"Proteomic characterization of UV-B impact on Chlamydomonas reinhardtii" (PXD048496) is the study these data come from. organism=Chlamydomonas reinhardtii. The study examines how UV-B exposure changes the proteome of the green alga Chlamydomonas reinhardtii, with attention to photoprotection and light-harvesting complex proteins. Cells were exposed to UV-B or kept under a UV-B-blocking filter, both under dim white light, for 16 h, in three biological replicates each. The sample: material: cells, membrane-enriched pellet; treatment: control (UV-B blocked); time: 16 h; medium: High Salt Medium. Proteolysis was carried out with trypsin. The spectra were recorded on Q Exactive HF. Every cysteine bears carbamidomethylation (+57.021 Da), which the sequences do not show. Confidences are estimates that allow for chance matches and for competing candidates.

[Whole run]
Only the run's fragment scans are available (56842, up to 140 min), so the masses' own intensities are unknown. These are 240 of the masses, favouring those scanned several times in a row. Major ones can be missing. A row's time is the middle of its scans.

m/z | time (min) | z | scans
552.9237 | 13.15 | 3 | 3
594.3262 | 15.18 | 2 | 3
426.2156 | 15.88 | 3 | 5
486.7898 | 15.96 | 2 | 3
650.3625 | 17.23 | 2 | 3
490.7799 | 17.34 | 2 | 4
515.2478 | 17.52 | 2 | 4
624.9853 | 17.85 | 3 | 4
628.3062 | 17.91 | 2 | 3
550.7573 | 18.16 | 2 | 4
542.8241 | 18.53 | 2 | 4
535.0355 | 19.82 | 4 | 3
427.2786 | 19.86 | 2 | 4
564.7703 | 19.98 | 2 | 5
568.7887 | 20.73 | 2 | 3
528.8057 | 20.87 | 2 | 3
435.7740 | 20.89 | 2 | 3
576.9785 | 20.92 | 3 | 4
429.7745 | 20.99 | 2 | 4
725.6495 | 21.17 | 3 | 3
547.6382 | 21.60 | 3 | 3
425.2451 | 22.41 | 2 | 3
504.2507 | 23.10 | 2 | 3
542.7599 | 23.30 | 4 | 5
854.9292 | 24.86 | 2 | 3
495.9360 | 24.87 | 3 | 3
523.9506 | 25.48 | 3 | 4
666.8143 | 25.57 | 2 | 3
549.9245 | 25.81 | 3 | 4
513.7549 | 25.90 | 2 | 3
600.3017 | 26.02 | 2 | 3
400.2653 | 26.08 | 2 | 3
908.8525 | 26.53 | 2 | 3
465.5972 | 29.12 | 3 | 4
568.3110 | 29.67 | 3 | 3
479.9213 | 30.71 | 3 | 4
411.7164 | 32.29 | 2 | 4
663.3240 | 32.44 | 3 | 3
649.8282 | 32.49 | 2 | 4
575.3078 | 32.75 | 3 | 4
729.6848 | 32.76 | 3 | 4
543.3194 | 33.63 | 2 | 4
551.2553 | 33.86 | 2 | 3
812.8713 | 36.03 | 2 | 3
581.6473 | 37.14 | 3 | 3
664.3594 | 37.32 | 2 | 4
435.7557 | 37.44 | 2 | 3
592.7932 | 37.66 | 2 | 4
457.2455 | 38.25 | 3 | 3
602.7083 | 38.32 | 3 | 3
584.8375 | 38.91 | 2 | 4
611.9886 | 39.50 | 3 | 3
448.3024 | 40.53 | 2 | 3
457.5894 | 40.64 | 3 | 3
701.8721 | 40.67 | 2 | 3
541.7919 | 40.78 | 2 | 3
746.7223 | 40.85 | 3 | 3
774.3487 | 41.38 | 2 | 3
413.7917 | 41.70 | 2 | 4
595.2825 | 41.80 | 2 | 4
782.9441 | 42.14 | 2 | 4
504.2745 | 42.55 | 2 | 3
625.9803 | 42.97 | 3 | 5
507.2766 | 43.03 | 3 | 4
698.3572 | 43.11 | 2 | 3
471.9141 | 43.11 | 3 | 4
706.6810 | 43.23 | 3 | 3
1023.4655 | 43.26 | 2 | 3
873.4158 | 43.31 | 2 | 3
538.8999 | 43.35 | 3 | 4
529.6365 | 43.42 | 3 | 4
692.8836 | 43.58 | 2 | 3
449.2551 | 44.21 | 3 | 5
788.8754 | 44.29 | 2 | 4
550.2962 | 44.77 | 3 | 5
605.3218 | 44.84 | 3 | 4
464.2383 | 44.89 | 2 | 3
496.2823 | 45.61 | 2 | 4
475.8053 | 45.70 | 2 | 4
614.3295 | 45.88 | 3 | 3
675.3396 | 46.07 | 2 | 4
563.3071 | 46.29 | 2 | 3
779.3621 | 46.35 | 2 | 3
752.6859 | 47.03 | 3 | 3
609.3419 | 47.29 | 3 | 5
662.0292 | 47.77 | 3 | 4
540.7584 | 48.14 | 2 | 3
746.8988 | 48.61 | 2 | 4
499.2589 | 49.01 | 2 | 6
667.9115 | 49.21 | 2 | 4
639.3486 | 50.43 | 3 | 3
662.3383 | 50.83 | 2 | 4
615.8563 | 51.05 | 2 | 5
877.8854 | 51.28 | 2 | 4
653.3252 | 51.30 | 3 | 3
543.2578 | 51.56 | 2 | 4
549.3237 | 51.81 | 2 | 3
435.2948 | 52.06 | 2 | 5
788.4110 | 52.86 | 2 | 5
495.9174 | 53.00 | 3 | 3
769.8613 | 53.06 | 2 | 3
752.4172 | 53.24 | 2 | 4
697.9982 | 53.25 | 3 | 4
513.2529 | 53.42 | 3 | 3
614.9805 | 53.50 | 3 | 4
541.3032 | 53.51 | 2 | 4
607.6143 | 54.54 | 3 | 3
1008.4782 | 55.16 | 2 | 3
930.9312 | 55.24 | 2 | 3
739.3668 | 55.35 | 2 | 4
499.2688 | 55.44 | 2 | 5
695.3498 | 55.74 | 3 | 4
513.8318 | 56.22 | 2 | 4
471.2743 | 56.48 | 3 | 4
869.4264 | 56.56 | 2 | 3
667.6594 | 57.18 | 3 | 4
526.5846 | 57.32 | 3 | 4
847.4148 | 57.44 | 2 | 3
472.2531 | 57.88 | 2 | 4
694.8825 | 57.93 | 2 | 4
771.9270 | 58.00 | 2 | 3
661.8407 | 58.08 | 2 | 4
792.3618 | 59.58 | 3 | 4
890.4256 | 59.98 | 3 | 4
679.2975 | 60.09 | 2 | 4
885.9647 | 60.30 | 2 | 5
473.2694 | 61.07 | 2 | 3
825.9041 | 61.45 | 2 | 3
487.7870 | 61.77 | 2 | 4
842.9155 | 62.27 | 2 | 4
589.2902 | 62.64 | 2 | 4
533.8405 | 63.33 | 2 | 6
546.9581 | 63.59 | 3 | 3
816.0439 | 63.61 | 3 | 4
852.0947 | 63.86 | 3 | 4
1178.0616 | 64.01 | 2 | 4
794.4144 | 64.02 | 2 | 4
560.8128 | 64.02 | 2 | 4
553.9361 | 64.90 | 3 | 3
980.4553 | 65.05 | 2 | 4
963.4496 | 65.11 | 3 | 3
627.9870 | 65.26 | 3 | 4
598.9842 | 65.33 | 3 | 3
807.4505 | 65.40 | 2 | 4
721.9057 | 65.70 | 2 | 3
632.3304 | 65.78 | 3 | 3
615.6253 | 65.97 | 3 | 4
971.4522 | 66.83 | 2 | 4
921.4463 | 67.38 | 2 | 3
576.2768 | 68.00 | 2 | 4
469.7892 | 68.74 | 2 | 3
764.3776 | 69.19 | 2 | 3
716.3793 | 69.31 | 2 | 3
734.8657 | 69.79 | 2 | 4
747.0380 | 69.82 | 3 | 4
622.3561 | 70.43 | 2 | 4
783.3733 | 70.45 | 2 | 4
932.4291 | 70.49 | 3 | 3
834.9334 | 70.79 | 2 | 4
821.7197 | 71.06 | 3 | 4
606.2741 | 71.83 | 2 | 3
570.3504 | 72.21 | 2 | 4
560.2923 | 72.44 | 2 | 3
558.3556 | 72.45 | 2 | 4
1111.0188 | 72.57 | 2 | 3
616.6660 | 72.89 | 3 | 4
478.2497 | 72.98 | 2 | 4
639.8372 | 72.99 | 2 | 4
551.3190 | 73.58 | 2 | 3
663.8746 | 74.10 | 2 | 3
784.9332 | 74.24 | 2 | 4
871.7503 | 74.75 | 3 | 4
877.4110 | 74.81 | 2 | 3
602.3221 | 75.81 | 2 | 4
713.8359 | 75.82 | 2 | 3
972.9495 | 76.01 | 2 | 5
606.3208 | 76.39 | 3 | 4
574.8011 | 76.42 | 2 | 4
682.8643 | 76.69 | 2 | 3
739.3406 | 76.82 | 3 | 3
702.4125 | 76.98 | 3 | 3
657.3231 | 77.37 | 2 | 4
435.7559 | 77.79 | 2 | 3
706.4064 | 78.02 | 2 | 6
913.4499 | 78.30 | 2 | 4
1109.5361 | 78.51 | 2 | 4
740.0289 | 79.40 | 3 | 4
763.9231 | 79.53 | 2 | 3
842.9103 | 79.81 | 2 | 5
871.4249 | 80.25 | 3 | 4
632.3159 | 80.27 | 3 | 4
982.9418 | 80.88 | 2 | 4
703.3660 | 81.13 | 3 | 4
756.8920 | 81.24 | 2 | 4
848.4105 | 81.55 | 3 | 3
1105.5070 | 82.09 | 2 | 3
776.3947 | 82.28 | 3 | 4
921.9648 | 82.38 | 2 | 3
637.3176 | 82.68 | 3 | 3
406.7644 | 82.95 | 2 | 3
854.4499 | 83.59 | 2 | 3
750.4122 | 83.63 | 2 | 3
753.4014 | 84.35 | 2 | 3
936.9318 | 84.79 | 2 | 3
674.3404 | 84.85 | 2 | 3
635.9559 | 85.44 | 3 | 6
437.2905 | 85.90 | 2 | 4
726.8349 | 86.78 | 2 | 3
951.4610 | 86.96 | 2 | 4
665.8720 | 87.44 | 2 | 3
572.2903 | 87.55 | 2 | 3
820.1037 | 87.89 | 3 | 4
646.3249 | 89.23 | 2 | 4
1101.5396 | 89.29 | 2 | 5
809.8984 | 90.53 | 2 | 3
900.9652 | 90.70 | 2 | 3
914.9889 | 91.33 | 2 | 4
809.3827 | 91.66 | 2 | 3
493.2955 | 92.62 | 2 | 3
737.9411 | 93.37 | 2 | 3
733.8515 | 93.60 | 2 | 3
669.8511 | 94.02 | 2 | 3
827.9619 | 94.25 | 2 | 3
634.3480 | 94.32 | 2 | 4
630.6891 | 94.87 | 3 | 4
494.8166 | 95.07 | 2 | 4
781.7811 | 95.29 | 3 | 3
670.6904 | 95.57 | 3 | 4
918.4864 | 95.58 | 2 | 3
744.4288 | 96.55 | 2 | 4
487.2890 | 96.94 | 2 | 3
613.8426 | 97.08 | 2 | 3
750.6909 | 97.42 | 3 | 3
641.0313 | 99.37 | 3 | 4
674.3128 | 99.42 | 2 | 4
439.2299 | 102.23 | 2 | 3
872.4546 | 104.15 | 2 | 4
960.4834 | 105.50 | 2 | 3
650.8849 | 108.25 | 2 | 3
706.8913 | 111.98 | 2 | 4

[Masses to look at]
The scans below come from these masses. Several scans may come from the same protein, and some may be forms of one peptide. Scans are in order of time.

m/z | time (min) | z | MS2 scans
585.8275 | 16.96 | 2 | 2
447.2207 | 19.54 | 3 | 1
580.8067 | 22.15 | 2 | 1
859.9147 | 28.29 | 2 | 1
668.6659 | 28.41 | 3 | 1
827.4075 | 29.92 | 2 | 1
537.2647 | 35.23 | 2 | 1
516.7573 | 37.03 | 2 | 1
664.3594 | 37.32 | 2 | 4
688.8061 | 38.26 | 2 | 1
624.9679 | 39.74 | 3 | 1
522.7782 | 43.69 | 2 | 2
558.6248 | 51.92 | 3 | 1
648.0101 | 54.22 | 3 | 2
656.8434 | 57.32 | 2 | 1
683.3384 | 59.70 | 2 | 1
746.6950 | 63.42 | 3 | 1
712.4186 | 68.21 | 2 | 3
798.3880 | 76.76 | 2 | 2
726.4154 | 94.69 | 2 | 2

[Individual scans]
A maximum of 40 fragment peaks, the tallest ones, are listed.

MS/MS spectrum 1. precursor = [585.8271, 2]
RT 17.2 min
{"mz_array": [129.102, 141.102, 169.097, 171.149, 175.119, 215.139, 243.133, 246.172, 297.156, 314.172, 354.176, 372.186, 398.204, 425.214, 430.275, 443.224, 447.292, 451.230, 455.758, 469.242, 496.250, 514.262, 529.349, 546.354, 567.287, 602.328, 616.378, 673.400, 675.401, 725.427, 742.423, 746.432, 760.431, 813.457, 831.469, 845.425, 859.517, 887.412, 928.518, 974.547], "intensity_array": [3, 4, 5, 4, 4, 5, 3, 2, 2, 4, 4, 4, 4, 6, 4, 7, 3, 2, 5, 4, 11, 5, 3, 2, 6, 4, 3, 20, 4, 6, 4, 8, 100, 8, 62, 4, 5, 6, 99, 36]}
Labelled peaks: {"internal-PA-CO": 141.102, "internal-PA": 169.097, "y1": 175.119, "a2": 215.139, "b2": 243.133, "y4": 430.275, "y10-H2O²⁺": 455.758, "y5": 529.349, "y6": 616.378, "y7": 673.400, "y8-H2O": 742.423, "y8": 760.431, "y9-H2O": 813.457, "y9": 831.469, "y10": 928.518}
Best hit: LEPASGSVLAAR
Confidence: 99%
Source protein: AP-1 complex subunit gamma (CHLRE_16g676650v5, A0A2K3CVC5)

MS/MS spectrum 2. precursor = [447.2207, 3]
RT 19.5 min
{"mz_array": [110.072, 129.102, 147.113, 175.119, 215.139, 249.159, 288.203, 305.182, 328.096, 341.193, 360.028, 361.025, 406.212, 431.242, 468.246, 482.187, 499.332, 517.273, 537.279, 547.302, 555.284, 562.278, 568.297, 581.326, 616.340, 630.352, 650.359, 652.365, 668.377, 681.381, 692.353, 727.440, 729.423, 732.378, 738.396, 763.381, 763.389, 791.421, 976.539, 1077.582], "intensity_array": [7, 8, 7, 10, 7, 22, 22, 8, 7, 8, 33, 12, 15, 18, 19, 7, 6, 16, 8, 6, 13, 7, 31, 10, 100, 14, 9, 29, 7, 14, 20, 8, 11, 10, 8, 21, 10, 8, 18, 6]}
Labelled peaks: {"Imm-H": 110.072, "y1-H2O": 129.102, "y1": 147.113, "b3-H2O": 328.096, "y5²⁺": 341.193, "y3": 431.242, "b5-CH4SO": 482.187, "y9-H2O²⁺": 562.278, "y4": 568.297, "y5": 681.381, "y8-H2O": 976.539, "y9-CH4SO": 1077.582}
Best hit: [-17.0265]-QSM[+15.9949]EALIHHFK
Confidence: 90%
Source protein: NADH dehydrogenase subunit 7 (CHLRE_09g405850v5, Q6V9A8)
Looks chimeric with: ELALYSAK/2 at m/z 447.75, with y3 305.182, y4 468.246, y5 581.326, y6 652.365

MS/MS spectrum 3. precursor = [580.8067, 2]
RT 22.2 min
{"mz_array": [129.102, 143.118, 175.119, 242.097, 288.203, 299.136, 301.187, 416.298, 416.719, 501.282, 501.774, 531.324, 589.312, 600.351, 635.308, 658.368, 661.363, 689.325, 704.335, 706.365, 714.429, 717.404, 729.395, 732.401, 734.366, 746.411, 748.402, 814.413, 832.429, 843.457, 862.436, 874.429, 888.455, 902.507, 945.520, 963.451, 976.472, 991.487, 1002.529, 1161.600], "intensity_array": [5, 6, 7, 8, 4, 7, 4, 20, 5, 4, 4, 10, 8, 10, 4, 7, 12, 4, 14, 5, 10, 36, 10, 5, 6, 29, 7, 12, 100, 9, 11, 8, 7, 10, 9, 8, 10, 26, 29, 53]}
Labelled peaks: {"y1-H2O": 129.102, "y3": 416.298, "y6²⁺": 416.719, "y8²⁺": 501.774, "y4": 531.324, "y5": 717.404, "y6-H2O": 814.413, "y6": 832.429, "y7": 945.520, "y8": 1002.529}
Best hit: ASGIDWDLRK
Confidence: 99%
Source protein: NADH dehydrogenase subunit 7 (CHLRE_09g405850v5, Q6V9A8)

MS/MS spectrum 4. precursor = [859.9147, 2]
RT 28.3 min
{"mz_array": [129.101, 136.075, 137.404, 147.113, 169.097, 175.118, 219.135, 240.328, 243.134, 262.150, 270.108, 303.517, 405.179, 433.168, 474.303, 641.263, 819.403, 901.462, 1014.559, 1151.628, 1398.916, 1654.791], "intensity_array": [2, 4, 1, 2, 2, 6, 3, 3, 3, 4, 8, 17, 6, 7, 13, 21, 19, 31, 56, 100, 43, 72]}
Labelled peaks: {"Imm-Y": 136.075, "y1": 175.118, "y2": 262.150, "b3": 270.108, "b4": 433.168, "y4": 474.303, "b6": 641.263, "y7-H2O": 819.403, "y9-CH4SO": 1014.559}
Best hit: [+27.9949]-SPGYAHLQM[+15.9949]TDVISR
Confidence: 40%
Source protein: NADH dehydrogenase subunit 7 (CHLRE_09g405850v5, Q6V9A8), if the peptide is right

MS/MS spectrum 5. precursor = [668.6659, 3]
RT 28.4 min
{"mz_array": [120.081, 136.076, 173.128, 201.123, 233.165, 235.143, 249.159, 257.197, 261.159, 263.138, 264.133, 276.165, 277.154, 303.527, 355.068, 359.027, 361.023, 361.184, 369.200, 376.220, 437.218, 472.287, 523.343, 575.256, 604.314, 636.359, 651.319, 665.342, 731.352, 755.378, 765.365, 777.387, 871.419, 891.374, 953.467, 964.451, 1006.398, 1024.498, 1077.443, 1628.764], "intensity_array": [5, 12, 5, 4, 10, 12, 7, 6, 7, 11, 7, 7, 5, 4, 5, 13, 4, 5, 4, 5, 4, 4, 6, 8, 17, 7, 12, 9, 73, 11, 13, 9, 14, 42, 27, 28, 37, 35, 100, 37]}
Labelled peaks: {"Imm-F": 120.081, "Imm-Y": 136.076, "y2-NH3": 201.123, "a2": 235.143, "b2": 263.138, "b3": 376.220, "y17²⁺": 871.419, "y9-NH3": 964.451, "b15": 1628.764}
Best hit: VYIGSCTGGKTEDFISAAK
Confidence: 60%
Source protein: Aconitase/3-isopropylmalate dehydratase large subunit alpha/beta/alpha domain-containing protein (CHLRE_01g004500v5, A8JG03), if the peptide is right

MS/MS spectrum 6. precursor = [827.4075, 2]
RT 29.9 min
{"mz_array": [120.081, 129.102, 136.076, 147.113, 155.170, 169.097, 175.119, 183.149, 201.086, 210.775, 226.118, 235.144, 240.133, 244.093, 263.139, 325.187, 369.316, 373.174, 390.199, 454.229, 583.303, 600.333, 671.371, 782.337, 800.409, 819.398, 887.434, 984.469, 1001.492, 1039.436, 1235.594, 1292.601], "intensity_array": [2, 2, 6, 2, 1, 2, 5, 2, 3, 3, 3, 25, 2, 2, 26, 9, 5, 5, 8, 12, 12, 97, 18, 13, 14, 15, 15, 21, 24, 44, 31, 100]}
Labelled peaks: {"Imm-F": 120.081, "y1-H2O": 129.102, "Imm-Y": 136.076, "y1": 147.113, "internal-AP": 169.097, "internal-EA": 201.086, "a2": 235.144, "internal-NE": 244.093, "b2": 263.139, "internal-PIN": 325.187, "y3-NH3": 373.174, "y3": 390.199, "internal-PINE": 454.229, "y5-NH3": 583.303, "y5": 600.333, "y6": 671.371, "y7": 800.409, "y8": 887.434, "y9-NH3": 984.469, "y9": 1001.492, "y11": 1235.594, "y12": 1292.601}
Best hit: VYVGSFNSEAPINEK
Confidence: 99%
Source protein: Uncharacterized protein (CHLRE_06g260950v5, A0A2K3DMQ6)

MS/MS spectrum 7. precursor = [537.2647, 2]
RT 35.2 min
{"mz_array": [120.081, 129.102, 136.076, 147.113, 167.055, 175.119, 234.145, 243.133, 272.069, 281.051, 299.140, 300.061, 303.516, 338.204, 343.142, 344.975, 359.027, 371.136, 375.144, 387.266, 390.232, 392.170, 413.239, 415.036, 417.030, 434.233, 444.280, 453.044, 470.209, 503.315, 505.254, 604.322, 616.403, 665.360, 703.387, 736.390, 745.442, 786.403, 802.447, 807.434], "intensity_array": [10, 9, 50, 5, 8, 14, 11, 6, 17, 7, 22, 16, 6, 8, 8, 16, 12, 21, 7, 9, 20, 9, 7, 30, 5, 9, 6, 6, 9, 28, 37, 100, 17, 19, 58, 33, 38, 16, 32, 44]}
Labelled peaks: {"y1": 175.119, "b2": 272.069, "a3": 343.142, "b3": 371.136, "y3-NH3": 375.144, "y3": 392.170, "b4": 470.209, "y4": 505.254, "y5": 604.322, "y6": 703.387, "y7": 802.447}
Best hit: CQ[-17.0265]VVVICGR
Confidence: 90%
Source protein: monogalactosyldiacylglycerol synthase (MGD, H1AFJ8)

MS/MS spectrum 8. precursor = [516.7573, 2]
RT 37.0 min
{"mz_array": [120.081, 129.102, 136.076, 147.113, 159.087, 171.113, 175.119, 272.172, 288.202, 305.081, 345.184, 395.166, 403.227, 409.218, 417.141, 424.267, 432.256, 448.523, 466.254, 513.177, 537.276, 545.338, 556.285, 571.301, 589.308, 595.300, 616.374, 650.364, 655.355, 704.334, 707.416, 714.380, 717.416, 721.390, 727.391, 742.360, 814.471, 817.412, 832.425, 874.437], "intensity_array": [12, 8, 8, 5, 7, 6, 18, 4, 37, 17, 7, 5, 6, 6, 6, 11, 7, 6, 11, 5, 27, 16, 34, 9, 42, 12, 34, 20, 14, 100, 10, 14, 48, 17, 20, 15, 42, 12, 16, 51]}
Compared with scan 3, the neutral mass is about 128.10 Da lighter. Shifted by that mass: scan 3's y3 to 288.202 (y2 here), y4 to 403.227 (y3 here), y5 to 589.308 (y4 here), y6 to 704.334 (y5 here), y7 to 817.412 (y6 here).
Labelled peaks: {"y1": 175.119, "y2": 288.202, "y3": 403.227, "y6²⁺": 409.218, "internal-DWD": 417.141, "y4-H2O": 571.301, "y4": 589.308, "y5": 704.334, "y6": 817.412, "y7": 874.437}
Best hit: ASGIDWDLR
Confidence: 99%
Source protein: NADH dehydrogenase subunit 7 (CHLRE_09g405850v5, Q6V9A8)

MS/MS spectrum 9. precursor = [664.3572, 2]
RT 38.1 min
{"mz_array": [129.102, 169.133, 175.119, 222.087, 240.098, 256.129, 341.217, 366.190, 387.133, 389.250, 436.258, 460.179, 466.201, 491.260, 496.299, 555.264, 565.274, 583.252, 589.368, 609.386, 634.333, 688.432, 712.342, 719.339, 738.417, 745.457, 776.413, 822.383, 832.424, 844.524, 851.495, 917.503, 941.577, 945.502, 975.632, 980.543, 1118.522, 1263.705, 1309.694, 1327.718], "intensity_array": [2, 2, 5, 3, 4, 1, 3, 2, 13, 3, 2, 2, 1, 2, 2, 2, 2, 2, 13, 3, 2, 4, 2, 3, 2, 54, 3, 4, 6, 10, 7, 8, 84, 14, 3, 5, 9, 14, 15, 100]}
Labelled peaks: {"y1": 175.119, "b2-H2O": 222.087, "b2": 240.098, "b3": 387.133, "y3": 389.250, "b5": 583.252, "y5": 589.368, "y6": 688.432, "y7": 745.457, "b8-H2O": 822.383, "y8": 844.524, "y9": 941.577}
Best hit: [-17.0265]-QQM[+15.9949]PVGVTVTLR
Confidence: 99%
Source protein: Large ribosomal subunit protein uL5c (rpl5, Q8HTL1)

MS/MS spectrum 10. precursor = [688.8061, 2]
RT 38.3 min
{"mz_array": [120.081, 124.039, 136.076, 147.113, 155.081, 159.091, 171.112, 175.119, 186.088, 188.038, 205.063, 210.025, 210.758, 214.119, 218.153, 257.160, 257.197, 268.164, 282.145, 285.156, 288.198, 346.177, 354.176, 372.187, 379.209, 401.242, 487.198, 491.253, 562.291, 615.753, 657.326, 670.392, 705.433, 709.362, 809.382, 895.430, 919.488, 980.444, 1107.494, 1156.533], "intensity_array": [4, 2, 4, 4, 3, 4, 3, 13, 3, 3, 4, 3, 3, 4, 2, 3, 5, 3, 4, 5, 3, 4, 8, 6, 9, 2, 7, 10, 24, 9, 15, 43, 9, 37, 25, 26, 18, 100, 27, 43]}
Labelled peaks: {"Imm-F": 120.081, "Imm-Y": 136.076, "Imm-W": 159.091, "y1": 175.119, "b2": 205.063, "y3-NH3": 346.177, "y4": 491.253, "y5": 562.291, "y6": 709.362, "y7": 895.430}
Best hit: GM[+15.9949]YNWFAQSTR
Confidence: 99%
Source protein: Adenosylcobinamide-GDP ribazoletransferase (CHLRE_01g036950v5, A0A2K3E738)

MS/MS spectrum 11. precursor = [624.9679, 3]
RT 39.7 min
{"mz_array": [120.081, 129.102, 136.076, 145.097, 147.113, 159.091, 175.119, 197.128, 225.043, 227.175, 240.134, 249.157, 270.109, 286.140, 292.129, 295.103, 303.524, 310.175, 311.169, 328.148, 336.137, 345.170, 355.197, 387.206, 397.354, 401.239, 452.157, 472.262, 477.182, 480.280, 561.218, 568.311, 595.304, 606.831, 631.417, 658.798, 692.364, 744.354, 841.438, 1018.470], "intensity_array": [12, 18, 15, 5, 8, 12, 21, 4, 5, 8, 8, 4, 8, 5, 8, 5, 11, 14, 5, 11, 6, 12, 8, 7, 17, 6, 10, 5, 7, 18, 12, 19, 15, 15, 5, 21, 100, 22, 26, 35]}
Labelled peaks: {"y1-H2O": 129.102, "Imm-Y": 136.076, "y1": 147.113, "b2": 227.175, "internal-PDG": 270.109, "internal-DGL": 286.140, "y2": 310.175, "internal-YQC": 452.157, "y4": 480.280, "y5": 595.304, "y6": 692.364}
Best hit: IIYQCLNEM[+15.9949]PDGLYK
Confidence: 90%
Source protein: NADH dehydrogenase subunit 7 (CHLRE_09g405850v5, Q6V9A8)

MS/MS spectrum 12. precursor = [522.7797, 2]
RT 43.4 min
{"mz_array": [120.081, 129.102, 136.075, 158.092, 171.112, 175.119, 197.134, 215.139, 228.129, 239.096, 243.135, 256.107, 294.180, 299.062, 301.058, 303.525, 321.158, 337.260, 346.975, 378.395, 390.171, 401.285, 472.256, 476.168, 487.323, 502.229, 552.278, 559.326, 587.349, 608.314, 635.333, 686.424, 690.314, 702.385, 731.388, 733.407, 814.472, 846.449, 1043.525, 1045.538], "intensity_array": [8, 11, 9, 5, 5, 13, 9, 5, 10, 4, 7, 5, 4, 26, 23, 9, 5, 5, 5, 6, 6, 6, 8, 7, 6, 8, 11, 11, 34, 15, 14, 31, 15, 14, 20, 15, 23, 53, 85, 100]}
Labelled peaks: {"y1-NH3": 158.092, "a2": 171.112, "y1": 175.119, "y5²⁺": 294.180, "y3": 401.285, "y8²⁺": 472.256, "y5": 587.349, "y6": 686.424, "y7": 846.449}
Best hit: TPCVADLLR
Confidence: 99%
Source protein: Uncharacterized protein (CHLRE_16g692400v5, A0A2K3CSH9)

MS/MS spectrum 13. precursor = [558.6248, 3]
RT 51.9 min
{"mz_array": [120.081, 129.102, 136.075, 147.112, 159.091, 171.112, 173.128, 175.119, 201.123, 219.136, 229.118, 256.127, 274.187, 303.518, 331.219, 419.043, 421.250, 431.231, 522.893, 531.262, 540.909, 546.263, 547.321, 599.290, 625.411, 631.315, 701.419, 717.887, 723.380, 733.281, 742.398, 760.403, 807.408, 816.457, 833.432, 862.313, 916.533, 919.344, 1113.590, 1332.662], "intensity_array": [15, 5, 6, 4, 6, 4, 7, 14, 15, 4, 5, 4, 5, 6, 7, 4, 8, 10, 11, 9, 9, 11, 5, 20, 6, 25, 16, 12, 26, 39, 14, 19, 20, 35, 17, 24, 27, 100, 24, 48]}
Labelled peaks: {"Imm-W": 159.091, "y1": 175.119, "a2": 201.123, "b2": 229.118, "y2": 331.219, "y8²⁺": 531.262, "y10²⁺": 631.315, "y12²⁺": 723.380, "y6-H2O": 742.398, "y6": 760.403, "y11": 1332.662}
Best hit: EVLATVWDLSNDRR
Confidence: 99%
Source protein: Uncharacterized protein (CHLRE_06g260950v5, A0A2K3DMQ6)

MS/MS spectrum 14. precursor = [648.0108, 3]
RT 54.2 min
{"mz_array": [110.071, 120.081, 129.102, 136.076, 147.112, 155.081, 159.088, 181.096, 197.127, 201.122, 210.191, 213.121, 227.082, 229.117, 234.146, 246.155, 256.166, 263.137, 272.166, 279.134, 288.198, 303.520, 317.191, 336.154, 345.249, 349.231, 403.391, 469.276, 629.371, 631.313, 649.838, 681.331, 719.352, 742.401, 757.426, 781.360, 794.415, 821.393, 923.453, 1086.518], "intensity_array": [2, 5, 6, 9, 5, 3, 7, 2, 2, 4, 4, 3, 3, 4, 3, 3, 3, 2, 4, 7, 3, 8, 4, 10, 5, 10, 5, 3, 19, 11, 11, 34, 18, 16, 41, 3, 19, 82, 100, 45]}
Labelled peaks: {"Imm-Y": 136.076, "internal-GP": 155.081, "internal-DL-CO": 201.122, "internal-DL": 229.117, "y2": 246.155, "internal-ALA": 256.166, "internal-YV": 263.137, "y3": 317.191, "y6": 629.371, "b7": 681.331, "y7": 757.426, "b8": 794.415, "b9": 923.453, "b10": 1086.518}
Best hit: SGPRPADLEYVQQALAAR
Confidence: 90%
Source protein: Lariat debranching enzyme C-terminal domain-containing protein (CHLRE_02g146950v5, A0A2K3E3P4)

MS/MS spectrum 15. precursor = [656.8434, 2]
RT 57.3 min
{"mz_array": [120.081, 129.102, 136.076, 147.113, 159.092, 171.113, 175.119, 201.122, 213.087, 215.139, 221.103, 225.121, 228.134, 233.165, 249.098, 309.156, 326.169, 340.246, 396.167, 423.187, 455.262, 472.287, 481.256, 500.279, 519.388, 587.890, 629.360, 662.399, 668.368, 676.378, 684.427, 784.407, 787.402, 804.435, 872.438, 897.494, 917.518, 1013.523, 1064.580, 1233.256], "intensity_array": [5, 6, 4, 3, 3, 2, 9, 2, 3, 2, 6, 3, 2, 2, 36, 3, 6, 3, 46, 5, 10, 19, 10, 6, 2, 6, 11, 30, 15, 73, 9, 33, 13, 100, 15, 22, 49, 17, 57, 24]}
Labelled peaks: {"Imm-F": 120.081, "y1": 175.119, "internal-SI": 201.122, "a2": 221.103, "b2": 249.098, "b3": 396.167, "y4-NH3": 455.262, "y4": 472.287, "y6": 676.378, "y7-NH3": 787.402, "y7": 804.435, "y8": 917.518, "y9": 1064.580}
Best hit: [-17.0265]-QHFIQGFPSIR
Confidence: 99%
Source protein: Thioredoxin domain-containing protein (CHLRE_02g104350v5, A0A2K3E2I4)

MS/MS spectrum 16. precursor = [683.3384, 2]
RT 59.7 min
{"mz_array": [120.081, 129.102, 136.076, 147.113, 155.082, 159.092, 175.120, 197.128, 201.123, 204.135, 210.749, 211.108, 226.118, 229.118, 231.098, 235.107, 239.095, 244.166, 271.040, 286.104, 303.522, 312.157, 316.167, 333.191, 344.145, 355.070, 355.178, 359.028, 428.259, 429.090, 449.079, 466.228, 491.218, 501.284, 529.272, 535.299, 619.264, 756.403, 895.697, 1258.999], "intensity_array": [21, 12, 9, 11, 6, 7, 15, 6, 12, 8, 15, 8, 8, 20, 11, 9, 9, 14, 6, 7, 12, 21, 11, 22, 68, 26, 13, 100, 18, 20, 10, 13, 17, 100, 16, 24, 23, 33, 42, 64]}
Labelled peaks: {"Imm-F": 120.081, "y1-H2O": 129.102, "y1": 147.113, "Imm-W": 159.092, "a2": 201.123, "b2-H2O": 211.108, "b2": 229.118, "y2-NH3": 316.167, "y2": 333.191, "b3": 344.145, "internal-PAW": 355.178, "b4": 491.218, "y4": 501.284}
Best hit: [+27.9949]-TVDFATTTPAWK
Confidence: 90%
Source protein: NADH dehydrogenase [ubiquinone] iron-sulfur protein 4, mitochondrial (Q6UP29)

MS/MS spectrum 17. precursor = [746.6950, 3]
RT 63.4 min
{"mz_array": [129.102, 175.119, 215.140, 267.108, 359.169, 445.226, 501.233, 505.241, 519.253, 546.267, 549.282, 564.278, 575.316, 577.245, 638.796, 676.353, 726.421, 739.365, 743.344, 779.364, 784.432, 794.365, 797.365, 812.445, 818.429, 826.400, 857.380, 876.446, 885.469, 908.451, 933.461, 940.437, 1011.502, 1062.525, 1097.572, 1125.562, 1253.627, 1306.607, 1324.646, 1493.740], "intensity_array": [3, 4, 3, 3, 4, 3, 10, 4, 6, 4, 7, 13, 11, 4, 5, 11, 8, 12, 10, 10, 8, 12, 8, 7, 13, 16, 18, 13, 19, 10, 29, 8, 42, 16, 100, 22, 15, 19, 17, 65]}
Labelled peaks: {"y1": 175.119, "b2": 267.108, "internal-PFN": 359.169, "b5-H2O": 546.267, "y9²⁺": 549.282, "b5": 564.278, "internal-PFNAM[+15.9949]": 577.245, "y6": 784.432, "y7": 885.469, "y9": 1097.572}
Best hit: EHTPVPFNAM[+15.9949]PDTYSFLVR picked at isotope +1
Confidence: 85%
Source protein: monogalactosyldiacylglycerol synthase (MGD, H1AFJ8)

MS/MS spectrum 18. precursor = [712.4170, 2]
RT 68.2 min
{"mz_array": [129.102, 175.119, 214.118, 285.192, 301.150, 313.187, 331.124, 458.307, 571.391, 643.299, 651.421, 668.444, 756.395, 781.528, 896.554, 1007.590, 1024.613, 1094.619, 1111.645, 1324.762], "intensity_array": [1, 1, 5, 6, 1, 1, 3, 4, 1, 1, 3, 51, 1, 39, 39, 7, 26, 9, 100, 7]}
Labelled peaks: {"a2": 129.102, "y1": 175.119, "b3": 214.118, "a4": 285.192, "internal-GGVS": 301.150, "b4": 313.187, "internal-SQD": 331.124, "y4": 458.307, "y5": 571.391, "b7": 643.299, "y6-NH3": 651.421, "y6": 668.444, "b8": 756.395, "y7": 781.528, "y8": 896.554, "y9-NH3": 1007.590, "y9": 1024.613, "y10-NH3": 1094.619, "y10": 1111.645, "y13": 1324.762}
Best hit: VGGVSQDLPIGLLR
Confidence: 99%
Source protein: NADH dehydrogenase subunit 7 (CHLRE_09g405850v5, Q6V9A8)

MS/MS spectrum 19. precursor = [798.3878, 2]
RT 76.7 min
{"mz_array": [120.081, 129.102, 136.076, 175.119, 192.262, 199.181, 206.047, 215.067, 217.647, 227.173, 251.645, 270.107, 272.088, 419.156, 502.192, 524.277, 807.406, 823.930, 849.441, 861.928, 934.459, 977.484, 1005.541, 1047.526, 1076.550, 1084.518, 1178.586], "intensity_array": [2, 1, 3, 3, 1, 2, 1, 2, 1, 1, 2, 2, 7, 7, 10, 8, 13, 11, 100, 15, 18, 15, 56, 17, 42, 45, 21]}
Labelled peaks: {"Imm-F": 120.081, "y1": 175.119, "b2": 215.067, "b3": 272.088, "b4": 419.156, "b5-H2O": 502.192, "y4": 524.277, "y7": 849.441, "y9": 1005.541}
Best hit: [+27.9949]-EGGFTAGVPLDTFTR
Confidence: 90%
Source protein: NADH dehydrogenase [ubiquinone] iron-sulfur protein 4, mitochondrial (Q6UP29)

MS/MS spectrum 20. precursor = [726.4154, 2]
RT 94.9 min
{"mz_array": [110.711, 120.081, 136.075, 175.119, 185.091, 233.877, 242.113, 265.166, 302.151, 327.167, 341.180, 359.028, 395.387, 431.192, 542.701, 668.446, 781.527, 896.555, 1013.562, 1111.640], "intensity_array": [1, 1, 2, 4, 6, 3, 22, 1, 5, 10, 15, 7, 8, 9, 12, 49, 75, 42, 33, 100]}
Against scan 18, this peptide measures about 28.00 Da heavier. Recurring here: scan 18's y1, y6, y7, y8 and y10. Shifted by that mass: scan 18's b3 to 242.113, b4 to 341.180.
Labelled peaks: {"y1": 175.119, "b2": 185.091, "b3": 242.113, "b4": 341.180, "y6": 668.446, "y7": 781.527, "y8": 896.555, "y10": 1111.640}
Best hit: [+27.9949]-VGGVSQDLPIGLLR
Confidence: 85%
Source protein: NADH dehydrogenase subunit 7 (CHLRE_09g405850v5, Q6V9A8)

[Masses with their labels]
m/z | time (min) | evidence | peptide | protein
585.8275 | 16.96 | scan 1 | LEPASGSVLAAR | AP-1 complex subunit gamma (A0A2K3CVC5)
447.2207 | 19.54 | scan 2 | [-17.0265]-QSM[+15.9949]EALIHHFK | NADH dehydrogenase subunit 7 (Q6V9A8)
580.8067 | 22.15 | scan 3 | ASGIDWDLRK | NADH dehydrogenase subunit 7 (Q6V9A8)
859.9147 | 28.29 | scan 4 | [+27.9949]-SPGYAHLQM[+15.9949]TDVISR (only a guess) | NADH dehydrogenase subunit 7 (Q6V9A8), if the peptide is right
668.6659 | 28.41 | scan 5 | VYIGSCTGGKTEDFISAAK (uncertain) | Aconitase/3-isopropylmalate dehydratase large subunit alpha/beta/alpha domain-containing protein (A8JG03), if the peptide is right
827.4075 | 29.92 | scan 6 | VYVGSFNSEAPINEK | Uncharacterized protein (A0A2K3DMQ6)
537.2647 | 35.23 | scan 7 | CQ[-17.0265]VVVICGR | MGD
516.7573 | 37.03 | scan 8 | ASGIDWDLR | NADH dehydrogenase subunit 7 (Q6V9A8)
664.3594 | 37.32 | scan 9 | [-17.0265]-QQM[+15.9949]PVGVTVTLR | rpl5
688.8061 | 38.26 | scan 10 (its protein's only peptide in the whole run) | GM[+15.9949]YNWFAQSTR | Adenosylcobinamide-GDP ribazoletransferase (A0A2K3E738) (rests on one peptide)
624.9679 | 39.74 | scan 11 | IIYQCLNEM[+15.9949]PDGLYK | NADH dehydrogenase subunit 7 (Q6V9A8)
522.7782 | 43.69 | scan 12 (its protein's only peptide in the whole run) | TPCVADLLR | Uncharacterized protein (A0A2K3CSH9) (rests on one peptide)
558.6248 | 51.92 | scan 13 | EVLATVWDLSNDRR | Uncharacterized protein (A0A2K3DMQ6)
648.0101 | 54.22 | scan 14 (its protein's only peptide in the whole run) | SGPRPADLEYVQQALAAR | Lariat debranching enzyme C-terminal domain-containing protein (A0A2K3E3P4) (rests on one peptide)
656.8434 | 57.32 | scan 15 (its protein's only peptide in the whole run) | [-17.0265]-QHFIQGFPSIR | Thioredoxin domain-containing protein (A0A2K3E2I4) (rests on one peptide)
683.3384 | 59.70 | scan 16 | [+27.9949]-TVDFATTTPAWK | NADH dehydrogenase [ubiquinone] iron-sulfur protein 4, mitochondrial (Q6UP29)
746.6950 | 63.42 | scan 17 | EHTPVPFNAM[+15.9949]PDTYSFLVR picked at isotope +1 | MGD
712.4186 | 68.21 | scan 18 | VGGVSQDLPIGLLR | NADH dehydrogenase subunit 7 (Q6V9A8)
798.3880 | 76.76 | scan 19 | [+27.9949]-EGGFTAGVPLDTFTR | NADH dehydrogenase [ubiquinone] iron-sulfur protein 4, mitochondrial (Q6UP29)
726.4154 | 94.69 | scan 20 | [+27.9949]-VGGVSQDLPIGLLR | NADH dehydrogenase subunit 7 (Q6V9A8)

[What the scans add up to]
- Scans 2, 3, 8, 11, 18 and 20: 5 peptides of NADH dehydrogenase subunit 7 (CHLRE_09g405850v5, Q6V9A8). These scans cover residues 233-246, 299-308, 347-361 and 377-387 of its 467 residues. Scan 4 may belong here too.
- Scans 6 and 13: 2 peptides of Uncharacterized protein (CHLRE_06g260950v5, A0A2K3DMQ6). These scans cover residues 40-53 and 436-450 of its 590 residues.
- Scans 7 and 17: 2 peptides of monogalactosyldiacylglycerol synthase (MGD, H1AFJ8). These scans cover residues 164-182 and 360-368 of its 549 residues.
- Scans 16 and 19: 2 peptides of NADH dehydrogenase [ubiquinone] iron-sulfur protein 4, mitochondrial (Q6UP29). These scans cover residues 49-63 and 82-93 of its 187 residues.